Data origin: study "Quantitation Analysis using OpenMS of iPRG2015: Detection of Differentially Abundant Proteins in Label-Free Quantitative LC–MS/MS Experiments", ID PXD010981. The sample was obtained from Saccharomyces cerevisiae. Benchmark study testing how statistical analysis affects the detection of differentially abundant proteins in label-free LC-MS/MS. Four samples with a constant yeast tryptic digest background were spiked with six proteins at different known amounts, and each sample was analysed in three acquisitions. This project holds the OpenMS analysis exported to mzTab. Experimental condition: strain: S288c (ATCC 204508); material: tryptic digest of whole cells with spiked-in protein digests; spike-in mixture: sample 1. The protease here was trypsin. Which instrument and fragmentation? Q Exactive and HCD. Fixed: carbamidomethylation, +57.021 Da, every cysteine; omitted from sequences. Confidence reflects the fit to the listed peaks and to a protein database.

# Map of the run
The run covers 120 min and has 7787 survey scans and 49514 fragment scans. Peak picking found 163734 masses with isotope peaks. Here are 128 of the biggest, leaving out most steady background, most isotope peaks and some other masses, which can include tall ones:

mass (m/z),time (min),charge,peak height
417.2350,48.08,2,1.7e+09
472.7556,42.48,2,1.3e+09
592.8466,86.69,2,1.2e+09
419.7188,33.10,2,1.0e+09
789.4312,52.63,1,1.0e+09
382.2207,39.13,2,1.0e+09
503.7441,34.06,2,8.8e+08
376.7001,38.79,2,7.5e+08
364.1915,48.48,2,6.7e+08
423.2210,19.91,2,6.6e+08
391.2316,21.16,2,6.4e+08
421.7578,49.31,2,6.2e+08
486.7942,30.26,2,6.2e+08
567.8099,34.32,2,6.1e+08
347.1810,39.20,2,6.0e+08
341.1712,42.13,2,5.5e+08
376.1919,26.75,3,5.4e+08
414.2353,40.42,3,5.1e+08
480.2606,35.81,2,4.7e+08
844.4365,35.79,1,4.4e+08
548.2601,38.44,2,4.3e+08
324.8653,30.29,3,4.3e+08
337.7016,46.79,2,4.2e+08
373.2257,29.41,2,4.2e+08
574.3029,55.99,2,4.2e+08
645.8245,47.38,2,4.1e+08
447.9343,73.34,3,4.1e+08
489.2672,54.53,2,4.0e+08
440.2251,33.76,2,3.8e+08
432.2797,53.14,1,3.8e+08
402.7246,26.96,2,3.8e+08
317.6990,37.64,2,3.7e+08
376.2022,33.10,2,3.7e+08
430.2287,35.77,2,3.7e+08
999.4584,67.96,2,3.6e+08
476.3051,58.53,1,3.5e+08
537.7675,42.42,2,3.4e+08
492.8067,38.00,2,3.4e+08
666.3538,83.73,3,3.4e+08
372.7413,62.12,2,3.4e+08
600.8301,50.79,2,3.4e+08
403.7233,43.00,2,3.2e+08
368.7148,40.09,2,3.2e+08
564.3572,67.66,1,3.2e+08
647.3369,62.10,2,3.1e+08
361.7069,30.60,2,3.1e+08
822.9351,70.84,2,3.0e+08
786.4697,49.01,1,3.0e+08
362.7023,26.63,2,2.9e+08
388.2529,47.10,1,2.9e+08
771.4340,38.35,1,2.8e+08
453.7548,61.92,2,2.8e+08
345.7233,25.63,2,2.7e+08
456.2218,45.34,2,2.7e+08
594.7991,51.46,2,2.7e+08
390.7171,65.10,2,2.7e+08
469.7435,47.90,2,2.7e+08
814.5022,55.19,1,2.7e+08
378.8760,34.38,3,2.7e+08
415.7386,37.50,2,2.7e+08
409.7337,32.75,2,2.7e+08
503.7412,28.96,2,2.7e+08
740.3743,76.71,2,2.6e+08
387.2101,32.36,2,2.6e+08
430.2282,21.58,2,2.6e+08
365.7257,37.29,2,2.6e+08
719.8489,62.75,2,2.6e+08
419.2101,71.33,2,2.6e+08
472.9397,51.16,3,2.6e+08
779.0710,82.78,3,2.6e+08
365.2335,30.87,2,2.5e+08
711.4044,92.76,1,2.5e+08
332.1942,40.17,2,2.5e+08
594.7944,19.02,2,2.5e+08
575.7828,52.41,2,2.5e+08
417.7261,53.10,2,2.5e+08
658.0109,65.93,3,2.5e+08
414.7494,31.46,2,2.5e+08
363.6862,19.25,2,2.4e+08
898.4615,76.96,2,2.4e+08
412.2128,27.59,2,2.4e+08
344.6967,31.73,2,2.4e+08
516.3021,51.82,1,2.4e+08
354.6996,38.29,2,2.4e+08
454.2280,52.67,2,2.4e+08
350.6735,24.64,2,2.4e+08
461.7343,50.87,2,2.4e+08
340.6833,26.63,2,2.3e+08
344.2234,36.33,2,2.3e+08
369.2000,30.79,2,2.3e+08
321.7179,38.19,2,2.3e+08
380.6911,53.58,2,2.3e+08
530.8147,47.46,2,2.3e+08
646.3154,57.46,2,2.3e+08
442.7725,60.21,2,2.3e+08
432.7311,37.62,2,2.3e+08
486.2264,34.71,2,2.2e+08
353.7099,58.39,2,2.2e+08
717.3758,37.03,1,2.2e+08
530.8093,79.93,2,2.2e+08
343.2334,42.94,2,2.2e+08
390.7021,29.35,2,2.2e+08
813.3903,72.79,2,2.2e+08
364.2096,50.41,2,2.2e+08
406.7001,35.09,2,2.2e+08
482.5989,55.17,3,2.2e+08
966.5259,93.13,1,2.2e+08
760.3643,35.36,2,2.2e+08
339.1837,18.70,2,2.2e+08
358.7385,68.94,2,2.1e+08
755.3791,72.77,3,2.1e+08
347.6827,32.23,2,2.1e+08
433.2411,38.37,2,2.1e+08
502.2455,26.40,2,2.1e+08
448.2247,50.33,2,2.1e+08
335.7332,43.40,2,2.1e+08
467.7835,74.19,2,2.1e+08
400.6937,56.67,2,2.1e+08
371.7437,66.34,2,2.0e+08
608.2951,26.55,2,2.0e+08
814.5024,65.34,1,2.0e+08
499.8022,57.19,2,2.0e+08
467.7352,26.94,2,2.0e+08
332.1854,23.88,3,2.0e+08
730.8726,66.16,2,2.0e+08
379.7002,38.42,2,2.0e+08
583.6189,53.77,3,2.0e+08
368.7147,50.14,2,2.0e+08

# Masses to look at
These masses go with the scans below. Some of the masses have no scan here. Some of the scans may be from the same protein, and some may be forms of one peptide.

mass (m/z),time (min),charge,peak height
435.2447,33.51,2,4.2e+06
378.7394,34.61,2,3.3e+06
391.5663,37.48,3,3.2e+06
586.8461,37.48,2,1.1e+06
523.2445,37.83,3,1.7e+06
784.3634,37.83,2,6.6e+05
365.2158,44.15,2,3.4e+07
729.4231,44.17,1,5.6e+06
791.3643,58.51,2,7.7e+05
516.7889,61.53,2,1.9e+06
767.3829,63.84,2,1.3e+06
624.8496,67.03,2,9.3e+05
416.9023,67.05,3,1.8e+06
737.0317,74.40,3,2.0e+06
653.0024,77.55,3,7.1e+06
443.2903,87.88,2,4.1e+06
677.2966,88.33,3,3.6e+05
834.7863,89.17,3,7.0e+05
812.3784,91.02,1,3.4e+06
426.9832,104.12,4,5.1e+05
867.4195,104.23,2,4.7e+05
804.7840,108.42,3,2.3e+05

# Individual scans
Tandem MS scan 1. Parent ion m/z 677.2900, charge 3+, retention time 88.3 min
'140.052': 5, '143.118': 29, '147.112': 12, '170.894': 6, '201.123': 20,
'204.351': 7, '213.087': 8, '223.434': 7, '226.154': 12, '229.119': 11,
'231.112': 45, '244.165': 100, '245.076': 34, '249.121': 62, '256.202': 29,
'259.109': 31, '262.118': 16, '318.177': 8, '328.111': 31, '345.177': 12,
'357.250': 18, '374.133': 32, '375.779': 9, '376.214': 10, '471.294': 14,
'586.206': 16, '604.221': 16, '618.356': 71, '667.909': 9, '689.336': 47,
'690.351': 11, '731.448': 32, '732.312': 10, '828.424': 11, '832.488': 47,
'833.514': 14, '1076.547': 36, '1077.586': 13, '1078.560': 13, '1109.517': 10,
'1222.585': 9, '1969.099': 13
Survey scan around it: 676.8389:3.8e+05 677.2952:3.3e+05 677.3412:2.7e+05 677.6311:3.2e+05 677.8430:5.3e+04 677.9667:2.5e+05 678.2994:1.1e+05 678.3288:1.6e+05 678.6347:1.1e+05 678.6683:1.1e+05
Top candidate: unidentified

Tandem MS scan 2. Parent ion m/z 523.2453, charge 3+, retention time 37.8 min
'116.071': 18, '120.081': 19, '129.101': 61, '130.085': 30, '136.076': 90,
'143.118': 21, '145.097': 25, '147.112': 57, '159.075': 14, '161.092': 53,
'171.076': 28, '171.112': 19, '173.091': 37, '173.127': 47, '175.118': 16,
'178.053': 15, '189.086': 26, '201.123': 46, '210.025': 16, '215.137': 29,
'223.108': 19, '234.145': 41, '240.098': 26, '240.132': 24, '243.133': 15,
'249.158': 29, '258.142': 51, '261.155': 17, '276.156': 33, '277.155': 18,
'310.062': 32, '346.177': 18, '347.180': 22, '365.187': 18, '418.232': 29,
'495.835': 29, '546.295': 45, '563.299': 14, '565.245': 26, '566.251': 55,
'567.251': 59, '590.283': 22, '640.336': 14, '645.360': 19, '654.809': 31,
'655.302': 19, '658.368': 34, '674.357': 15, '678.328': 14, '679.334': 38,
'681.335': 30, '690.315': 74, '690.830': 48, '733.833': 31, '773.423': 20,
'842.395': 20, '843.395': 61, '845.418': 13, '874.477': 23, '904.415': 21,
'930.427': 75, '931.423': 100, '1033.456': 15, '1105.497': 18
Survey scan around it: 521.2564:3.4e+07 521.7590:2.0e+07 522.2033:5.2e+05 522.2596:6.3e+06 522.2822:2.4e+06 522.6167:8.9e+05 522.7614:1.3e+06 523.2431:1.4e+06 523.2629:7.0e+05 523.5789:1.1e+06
Top candidate: TSAEAAREEFAEEK (very likely, 90%)
Peak assignments:
y1	147.112
y2	276.156
y10(2+)	590.283
y11(2+)	654.809
y12(2+)	690.315
y13(2+)	733.833
b2	189.086
y1-18	129.101
y1-17	130.085
y2-18	258.142
b2-18	171.076
a2	161.092
F immonium	120.081

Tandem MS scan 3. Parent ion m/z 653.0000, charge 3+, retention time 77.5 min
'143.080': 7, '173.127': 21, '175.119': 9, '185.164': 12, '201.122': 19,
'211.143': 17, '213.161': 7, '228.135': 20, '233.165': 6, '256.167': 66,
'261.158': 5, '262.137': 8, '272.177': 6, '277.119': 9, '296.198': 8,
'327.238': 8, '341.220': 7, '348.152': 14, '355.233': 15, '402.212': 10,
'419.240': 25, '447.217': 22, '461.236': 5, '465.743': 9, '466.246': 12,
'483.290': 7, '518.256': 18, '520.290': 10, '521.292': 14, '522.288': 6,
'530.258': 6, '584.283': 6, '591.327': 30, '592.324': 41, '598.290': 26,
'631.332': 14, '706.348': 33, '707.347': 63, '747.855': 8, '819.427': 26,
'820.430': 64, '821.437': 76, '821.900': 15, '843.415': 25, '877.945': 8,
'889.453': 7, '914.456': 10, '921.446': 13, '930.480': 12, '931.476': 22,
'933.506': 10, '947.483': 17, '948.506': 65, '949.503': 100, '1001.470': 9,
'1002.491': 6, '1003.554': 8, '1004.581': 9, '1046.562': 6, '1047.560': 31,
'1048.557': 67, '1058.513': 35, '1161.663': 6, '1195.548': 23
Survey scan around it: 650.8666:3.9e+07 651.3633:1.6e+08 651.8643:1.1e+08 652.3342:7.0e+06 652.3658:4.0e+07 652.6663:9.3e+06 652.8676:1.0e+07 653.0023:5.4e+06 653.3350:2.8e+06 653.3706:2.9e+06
Top candidate: no peptide assigned

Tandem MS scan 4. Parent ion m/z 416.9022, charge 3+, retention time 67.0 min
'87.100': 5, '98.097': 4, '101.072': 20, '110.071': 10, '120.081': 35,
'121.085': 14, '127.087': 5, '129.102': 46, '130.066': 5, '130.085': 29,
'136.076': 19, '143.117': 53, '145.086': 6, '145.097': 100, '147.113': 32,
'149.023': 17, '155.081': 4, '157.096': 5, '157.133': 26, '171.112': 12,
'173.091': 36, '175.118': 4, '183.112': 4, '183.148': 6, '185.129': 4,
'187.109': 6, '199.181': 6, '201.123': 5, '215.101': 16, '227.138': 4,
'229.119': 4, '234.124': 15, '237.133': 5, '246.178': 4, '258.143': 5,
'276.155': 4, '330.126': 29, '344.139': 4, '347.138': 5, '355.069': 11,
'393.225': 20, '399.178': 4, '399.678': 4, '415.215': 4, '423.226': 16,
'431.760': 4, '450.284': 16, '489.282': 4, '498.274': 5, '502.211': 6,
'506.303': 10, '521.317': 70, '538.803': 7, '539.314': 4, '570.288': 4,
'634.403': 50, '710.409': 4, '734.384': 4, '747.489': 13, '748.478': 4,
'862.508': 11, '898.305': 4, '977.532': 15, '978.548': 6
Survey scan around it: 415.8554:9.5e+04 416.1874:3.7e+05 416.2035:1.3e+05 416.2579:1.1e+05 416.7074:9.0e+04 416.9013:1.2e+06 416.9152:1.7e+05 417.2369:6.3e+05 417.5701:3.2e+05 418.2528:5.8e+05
Top candidate: TAVDDIIAFRK (near certain, 99%)
Peak assignments:
y1	147.113
y3	450.284
y4	521.317
y5	634.403
y6	747.489
y7	862.508
y7(2+)	431.760
y8	977.532
y8(2+)	489.282
y9(2+)	538.803
b2	173.091
b5	502.211
y1-18	129.102
y1-17	130.085
b2-18	155.081
a2	145.097
internal AV-28	143.117
internal IA-28	157.133
internal AV	171.112
internal IA	185.129
internal VD-28	187.109
internal DI-28	201.123
internal VD	215.101
internal DI	229.119
internal VDD	330.126
F immonium	120.081

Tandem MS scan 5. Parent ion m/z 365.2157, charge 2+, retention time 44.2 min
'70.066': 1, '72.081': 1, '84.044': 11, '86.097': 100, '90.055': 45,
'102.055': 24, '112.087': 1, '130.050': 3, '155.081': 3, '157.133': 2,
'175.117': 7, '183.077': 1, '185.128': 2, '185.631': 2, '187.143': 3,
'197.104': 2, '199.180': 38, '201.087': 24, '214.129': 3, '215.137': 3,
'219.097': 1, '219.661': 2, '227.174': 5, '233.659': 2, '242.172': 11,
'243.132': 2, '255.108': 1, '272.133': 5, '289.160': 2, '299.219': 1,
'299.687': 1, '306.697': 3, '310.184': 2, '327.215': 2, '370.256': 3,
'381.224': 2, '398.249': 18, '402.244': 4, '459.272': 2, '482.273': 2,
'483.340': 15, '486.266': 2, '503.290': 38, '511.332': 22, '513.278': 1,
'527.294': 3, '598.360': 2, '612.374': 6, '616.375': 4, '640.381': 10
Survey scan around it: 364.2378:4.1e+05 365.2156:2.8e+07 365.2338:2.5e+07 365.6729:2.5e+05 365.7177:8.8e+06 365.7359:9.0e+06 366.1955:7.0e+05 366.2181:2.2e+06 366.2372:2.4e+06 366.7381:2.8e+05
Top candidate: GRLALEA (very likely, 95%)
Peak assignments:
y1	90.055
y2	219.097
b2	214.129
b3	327.215
b4	398.249
b5	511.332
b6	640.381
y2-18	201.087
b2-17	197.104
b3-17	310.184
b4-17	381.224
a3	299.219
a4	370.256
a5	483.340
internal LA-28	157.133
internal LA	185.128
internal LE-28	215.137
internal LE	243.132
E-18 immonium	84.044
L/I immonium	86.097
E immonium	102.055
R-17 immonium	112.087

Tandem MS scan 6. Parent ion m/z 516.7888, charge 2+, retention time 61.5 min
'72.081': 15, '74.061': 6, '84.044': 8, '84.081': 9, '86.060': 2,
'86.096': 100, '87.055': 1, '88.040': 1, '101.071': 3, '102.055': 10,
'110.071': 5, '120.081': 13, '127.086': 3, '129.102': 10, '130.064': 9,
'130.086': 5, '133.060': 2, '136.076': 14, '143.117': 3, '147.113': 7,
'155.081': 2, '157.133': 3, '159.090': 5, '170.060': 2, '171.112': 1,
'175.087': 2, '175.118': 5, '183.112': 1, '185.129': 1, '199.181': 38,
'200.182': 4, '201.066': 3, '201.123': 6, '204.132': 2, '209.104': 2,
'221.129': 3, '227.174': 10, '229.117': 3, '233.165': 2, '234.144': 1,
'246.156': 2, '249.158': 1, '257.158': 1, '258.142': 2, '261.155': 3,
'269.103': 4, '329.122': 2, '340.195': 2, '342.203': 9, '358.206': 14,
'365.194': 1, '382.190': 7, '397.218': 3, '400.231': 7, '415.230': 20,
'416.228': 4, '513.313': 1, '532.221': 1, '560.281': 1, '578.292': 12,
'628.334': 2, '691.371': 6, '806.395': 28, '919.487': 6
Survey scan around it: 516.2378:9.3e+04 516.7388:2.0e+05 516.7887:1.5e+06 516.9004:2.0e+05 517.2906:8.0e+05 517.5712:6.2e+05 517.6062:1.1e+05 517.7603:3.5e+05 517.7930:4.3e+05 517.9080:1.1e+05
Top candidate: ILDLYGPGGK (near certain, 99%)
Peak assignments:
y1	147.113
y2	204.132
y3	261.155
y4	358.206
y5	415.230
y6	578.292
y7	691.371
y8	806.395
y9	919.487
b2	227.174
b3	342.203
y1-18	129.102
y1-17	130.086
y4-18	340.195
a2	199.181
internal GP-28	127.086
internal GP	155.081
internal LD-28	201.123
internal LD	229.117
K-17 immonium	84.081
L/I immonium	86.096
D immonium	88.040
Y immonium	136.076
a2 M+1	200.182

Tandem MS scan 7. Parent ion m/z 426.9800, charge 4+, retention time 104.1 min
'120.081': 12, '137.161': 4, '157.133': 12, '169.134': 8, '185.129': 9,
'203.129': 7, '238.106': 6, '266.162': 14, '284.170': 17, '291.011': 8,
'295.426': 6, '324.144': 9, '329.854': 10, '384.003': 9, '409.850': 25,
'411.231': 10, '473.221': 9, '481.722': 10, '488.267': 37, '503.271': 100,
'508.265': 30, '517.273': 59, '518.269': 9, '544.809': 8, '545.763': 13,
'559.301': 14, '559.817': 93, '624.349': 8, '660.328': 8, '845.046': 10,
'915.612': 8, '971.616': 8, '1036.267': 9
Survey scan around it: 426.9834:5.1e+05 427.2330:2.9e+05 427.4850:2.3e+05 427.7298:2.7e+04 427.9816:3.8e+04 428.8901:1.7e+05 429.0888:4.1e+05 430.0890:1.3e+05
Top candidate: unidentified

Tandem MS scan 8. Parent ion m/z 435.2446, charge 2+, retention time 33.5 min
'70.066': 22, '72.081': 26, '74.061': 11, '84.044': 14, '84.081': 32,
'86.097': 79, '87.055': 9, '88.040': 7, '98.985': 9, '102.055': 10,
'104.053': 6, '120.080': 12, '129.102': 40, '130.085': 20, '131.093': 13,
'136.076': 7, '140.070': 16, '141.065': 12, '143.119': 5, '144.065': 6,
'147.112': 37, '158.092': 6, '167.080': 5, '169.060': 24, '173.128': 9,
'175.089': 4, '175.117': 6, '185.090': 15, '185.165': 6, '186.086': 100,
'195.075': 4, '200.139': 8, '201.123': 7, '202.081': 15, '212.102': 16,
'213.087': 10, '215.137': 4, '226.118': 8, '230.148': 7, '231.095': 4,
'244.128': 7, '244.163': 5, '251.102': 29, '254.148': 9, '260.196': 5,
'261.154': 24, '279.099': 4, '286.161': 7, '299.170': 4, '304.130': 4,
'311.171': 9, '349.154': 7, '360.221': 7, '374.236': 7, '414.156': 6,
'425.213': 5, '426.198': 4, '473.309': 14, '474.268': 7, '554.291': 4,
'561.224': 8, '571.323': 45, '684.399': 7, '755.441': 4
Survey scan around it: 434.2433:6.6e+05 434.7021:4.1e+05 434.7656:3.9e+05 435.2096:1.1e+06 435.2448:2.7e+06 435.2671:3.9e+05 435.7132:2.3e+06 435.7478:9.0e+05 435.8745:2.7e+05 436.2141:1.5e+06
Top candidate: ANLPNVNK (near certain, 99%)
Peak assignments:
y1	147.112
y2	261.154
y3	360.221
y4	474.268
y5	571.323
y5(2+)	286.161
y6	684.399
b2	186.086
b3	299.170
y1-18	129.102
y1-17	130.085
y2-17	244.128
y5-17	554.291
b2-17	169.060
a2	158.092
internal PN	212.102
internal PNV	311.171
internal PNVN	425.213
P immonium	70.066
V immonium	72.081
K-17 immonium	84.081
L/I immonium	86.097
N immonium	87.055

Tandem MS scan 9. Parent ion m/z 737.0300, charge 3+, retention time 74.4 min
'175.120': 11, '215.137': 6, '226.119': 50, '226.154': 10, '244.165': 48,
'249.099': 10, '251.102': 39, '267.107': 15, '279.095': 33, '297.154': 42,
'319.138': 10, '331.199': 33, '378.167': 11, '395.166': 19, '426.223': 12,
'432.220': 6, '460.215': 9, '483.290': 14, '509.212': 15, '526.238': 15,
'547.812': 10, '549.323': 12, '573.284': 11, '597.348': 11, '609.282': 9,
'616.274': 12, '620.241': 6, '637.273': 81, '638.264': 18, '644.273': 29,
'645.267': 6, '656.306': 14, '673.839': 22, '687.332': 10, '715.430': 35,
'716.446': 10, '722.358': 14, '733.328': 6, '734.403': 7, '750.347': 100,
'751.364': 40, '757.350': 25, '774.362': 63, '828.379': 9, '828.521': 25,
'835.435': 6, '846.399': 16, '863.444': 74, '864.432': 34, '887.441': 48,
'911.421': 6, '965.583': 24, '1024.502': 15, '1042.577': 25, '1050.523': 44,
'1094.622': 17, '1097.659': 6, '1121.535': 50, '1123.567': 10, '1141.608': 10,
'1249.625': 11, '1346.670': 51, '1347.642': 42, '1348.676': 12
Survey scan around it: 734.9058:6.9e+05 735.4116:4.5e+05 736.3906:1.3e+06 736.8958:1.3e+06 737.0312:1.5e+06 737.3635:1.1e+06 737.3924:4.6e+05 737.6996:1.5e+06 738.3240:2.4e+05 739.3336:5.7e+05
Top candidate: [Acetyl]-SHQNQLIPQAYISNFHNR (near certain, 99%)
Peak assignments:
y1	175.120
y3	426.223
y4	573.284
y5	687.332
y6	774.362
y7	887.441
y8	1050.523
y9	1121.535
y10	1249.625
y11	1346.670
y11(2+)	673.839
b2	267.107
b3	395.166
b4	509.212
b5	637.273
b5(2+)	319.138
b6	750.347
b7	863.444
b7(2+)	432.220
y6-17	757.350
b2-18	249.099
b5-17	620.241
b6-17	733.328
b7-17	846.399
a6	722.358
internal PQ	226.119
internal PQA	297.154
internal PQAY	460.215

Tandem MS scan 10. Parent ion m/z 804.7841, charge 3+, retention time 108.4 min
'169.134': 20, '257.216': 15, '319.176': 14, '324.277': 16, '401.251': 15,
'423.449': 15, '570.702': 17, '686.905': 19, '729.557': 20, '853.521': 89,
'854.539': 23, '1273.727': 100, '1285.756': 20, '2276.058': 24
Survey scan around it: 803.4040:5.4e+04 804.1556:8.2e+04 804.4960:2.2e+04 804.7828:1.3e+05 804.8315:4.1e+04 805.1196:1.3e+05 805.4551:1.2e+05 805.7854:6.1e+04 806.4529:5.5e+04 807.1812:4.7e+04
Top candidate: VAPVSEIVNMVPSHVPQILINR (toss-up, 60%)
Peak assignments:
y7	853.521
y11	1273.727
y12(2+)	686.905

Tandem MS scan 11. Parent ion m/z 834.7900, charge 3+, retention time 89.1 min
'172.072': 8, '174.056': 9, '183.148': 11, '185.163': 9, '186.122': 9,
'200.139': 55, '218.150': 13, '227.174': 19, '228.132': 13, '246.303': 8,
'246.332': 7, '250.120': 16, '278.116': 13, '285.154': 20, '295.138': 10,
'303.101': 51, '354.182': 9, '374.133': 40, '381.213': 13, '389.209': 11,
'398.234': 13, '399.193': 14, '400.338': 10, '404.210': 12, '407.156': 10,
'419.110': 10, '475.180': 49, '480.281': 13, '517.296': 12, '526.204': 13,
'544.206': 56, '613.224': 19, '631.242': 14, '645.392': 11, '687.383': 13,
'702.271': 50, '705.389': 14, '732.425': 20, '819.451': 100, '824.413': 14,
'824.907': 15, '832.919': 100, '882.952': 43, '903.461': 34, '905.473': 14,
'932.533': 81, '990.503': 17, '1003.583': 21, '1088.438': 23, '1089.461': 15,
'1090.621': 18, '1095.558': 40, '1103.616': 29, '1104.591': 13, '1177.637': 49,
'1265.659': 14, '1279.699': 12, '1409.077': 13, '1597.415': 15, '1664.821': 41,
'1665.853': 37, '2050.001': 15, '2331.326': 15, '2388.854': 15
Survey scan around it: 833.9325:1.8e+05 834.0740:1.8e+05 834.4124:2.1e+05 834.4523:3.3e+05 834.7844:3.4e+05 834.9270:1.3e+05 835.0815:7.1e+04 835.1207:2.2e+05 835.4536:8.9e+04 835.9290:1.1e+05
Top candidate: NINGLLIVPSNTAVAEAHNALNQK as its M+1 isotope (very likely, 85%)
Peak assignments:
y3	389.209
y6	687.383
y10	1095.558
y12	1265.659
y16	1664.821
y16(2+)	832.919
b2	228.132
b4	399.193
y7-17(2+)	404.210
y16-17(2+)	824.413
b10-18	1003.583
a2	200.139
internal ING	285.154
y16-17(2+) M+1	824.907

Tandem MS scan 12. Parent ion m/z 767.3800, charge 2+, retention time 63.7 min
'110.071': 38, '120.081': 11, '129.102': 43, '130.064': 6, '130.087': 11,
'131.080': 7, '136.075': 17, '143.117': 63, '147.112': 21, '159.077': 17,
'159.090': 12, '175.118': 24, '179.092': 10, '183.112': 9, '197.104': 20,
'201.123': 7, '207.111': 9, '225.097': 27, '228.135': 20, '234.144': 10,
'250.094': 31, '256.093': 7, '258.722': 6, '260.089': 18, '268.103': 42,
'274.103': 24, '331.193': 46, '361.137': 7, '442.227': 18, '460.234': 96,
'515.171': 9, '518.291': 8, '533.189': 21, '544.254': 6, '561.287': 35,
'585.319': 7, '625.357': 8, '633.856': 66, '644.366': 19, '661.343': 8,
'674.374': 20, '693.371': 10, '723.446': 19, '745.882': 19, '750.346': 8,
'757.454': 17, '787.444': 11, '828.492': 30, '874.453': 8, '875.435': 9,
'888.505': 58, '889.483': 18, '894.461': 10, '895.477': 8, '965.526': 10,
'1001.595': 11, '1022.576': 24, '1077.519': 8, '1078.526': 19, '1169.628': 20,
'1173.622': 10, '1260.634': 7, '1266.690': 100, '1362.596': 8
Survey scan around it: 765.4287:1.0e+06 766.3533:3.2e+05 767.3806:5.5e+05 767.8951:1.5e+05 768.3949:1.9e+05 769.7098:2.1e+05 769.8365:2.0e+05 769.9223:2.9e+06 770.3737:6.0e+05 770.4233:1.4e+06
Top candidate: TGDSGDITLLTPSEK (very likely, 90%)
Peak assignments:
y1	147.112
y4	460.234
y5	561.287
y6	674.374
y7	787.444
y8	888.505
y9	1001.595
y11	1173.622
b2	159.077
b3	274.103
b4	361.137
b6	533.189
y1-18	129.102
y1-17	130.087
y4-18	442.227
y5-17	544.254
b3-18	256.093
b6-18	515.171
a2	131.080
internal GDS	260.089

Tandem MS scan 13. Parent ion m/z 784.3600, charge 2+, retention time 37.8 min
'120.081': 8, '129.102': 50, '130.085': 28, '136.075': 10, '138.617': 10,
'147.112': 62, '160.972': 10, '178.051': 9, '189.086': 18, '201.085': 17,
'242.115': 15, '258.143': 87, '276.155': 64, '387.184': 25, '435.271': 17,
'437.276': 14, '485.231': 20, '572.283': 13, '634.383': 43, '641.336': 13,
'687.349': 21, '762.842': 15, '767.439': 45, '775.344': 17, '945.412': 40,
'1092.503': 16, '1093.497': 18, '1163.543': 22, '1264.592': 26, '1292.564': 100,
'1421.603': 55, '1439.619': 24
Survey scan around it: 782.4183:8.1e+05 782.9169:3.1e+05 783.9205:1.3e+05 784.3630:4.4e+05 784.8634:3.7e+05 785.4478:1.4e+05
Same neutral mass as scan 2, at another charge and at about the same time. Recurring here: scan 2's b2, y1 and y2.
Top candidate: TSAEAAREEFAEEK (near certain, 99%)
Peak assignments:
y1	147.112
y2	276.155
b2	189.086
b7	687.349
b9	945.412
b10	1092.503
b11	1163.543
b12	1292.564
b13	1421.603
y1-18	129.102
y1-17	130.085
y2-18	258.143
y3-18	387.184
b3-18	242.115
internal AE	201.085
F immonium	120.081
b10 M+1	1093.497

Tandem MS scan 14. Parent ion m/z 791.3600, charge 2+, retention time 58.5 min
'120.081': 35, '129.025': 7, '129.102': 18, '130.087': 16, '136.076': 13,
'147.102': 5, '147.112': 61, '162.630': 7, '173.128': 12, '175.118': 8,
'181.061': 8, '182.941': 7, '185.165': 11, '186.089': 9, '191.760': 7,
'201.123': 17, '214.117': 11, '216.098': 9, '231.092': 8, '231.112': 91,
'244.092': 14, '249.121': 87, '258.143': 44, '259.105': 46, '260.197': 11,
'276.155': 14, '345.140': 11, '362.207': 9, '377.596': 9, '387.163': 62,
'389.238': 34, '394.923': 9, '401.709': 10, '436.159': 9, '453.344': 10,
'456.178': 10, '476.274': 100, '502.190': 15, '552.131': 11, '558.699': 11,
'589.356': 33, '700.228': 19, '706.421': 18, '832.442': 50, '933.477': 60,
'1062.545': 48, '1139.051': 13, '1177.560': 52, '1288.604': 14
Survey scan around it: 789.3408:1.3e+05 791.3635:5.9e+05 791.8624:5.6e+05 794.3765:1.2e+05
Top candidate: EFQDETNEISLEK (very likely, 90%)
Peak assignments:
y1	147.112
y2	276.155
y3	389.238
y4	476.274
y5	589.356
y7	832.442
y8	933.477
y9	1062.545
y10	1177.560
y1-18	129.102
y1-17	130.087
y2-18	258.143
y11-17	1288.604
b2-18	259.105
b3-18	387.163
b4-18	502.190
a2	249.121
internal IS-28	173.128
internal IS	201.123
internal TN	216.098
internal QD	244.092
internal ETN	345.140
F immonium	120.081

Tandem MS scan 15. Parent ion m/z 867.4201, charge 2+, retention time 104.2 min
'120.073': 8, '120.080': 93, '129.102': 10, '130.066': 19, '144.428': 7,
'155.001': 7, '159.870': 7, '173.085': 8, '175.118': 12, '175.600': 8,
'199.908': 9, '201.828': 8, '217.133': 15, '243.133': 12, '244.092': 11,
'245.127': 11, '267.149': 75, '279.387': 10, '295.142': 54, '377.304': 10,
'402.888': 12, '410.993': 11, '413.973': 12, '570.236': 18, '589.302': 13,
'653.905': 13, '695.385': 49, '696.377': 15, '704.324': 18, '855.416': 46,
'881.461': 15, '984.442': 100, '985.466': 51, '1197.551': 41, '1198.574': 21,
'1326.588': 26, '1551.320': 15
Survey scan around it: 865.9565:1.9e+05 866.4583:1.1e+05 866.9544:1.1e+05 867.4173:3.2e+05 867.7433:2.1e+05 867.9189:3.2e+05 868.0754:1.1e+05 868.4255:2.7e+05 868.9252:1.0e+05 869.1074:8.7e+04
Top candidate: FFLENVECPFYLR (near certain, 99%)
Peak assignments:
y1	175.118
y5	695.385
y6	855.416
y7	984.442
y9	1197.551
y10	1326.588
b2	295.142
a2	267.149
internal PF-28	217.133
internal LE	243.133
internal EN	244.092
internal PF	245.127
F immonium	120.080

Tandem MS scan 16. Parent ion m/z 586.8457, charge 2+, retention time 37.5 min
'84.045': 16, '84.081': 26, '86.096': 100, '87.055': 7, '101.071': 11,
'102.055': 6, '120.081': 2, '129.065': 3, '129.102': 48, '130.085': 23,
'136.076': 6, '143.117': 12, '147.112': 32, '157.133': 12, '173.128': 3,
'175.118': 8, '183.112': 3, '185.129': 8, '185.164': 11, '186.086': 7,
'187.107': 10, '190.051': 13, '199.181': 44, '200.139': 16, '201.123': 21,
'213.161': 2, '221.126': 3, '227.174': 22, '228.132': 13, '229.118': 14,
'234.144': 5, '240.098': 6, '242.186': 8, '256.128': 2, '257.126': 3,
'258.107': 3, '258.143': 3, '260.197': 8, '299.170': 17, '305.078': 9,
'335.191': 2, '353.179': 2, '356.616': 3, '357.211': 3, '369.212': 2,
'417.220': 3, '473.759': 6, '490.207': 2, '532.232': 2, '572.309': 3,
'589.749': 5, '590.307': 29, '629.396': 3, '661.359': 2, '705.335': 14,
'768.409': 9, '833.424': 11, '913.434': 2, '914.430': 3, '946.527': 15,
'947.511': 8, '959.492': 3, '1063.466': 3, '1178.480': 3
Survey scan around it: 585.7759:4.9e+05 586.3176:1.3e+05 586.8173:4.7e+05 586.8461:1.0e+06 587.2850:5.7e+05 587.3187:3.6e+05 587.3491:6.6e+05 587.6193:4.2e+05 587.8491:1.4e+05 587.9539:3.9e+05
Top candidate: IILKDPSATSK (near certain, 99%)
Peak assignments:
y1	147.112
y2	234.144
y3	335.191
y6	590.307
y7	705.335
y7(2+)	353.179
y8	833.424
y8(2+)	417.220
y9	946.527
y9(2+)	473.759
b2	227.174
y1-18	129.102
y1-17	130.085
y6-18	572.309
a2	199.181
internal LK	242.186
internal PSA	256.128
internal LKD	357.211
K-17 immonium	84.081
L/I immonium	86.096

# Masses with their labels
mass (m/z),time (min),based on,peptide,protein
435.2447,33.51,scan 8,ANLPNVNK,MPP10
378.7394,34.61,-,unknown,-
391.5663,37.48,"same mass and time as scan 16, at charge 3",IILKDPSATSK,MPP10
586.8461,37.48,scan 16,IILKDPSATSK,MPP10
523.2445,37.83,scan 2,TSAEAAREEFAEEK,MPP10
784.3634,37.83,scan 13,TSAEAAREEFAEEK,MPP10
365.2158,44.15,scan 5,GRLALEA,RPL32
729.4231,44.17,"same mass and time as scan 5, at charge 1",GRLALEA,RPL32
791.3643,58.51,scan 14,EFQDETNEISLEK,TBF1
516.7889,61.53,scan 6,ILDLYGPGGK,TBF1
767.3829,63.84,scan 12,TGDSGDITLLTPSEK,TBF1
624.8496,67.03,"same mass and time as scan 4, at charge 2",TAVDDIIAFRK,YBR056W
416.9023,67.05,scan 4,TAVDDIIAFRK,YBR056W
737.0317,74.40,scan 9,[Acetyl]-SHQNQLIPQAYISNFHNR,SFH1
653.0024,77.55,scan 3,unknown,-
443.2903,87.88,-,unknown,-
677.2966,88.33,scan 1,unknown,-
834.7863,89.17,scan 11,NINGLLIVPSNTAVAEAHNALNQK as its M+1 isotope,SEN1
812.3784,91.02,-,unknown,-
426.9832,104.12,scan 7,unknown,-
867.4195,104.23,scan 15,FFLENVECPFYLR,NUP120
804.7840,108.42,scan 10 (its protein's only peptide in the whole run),VAPVSEIVNMVPSHVPQILINR (uncertain),"HST1, if the peptide is right (rests on one peptide)"

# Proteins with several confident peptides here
- Scans 2, 8, 13 and 16: 3 peptides of U3 small nucleolar RNA-associated protein MPP10 (MPP10, P47083). These scans cover residues 15-25, 152-165 and 539-546 of its 593 residues.
- Scans 6, 12 and 14: 3 peptides of Protein TBF1 (TBF1, Q02457). These scans cover residues 198-210, 232-246 and 434-443 of its 562 residues.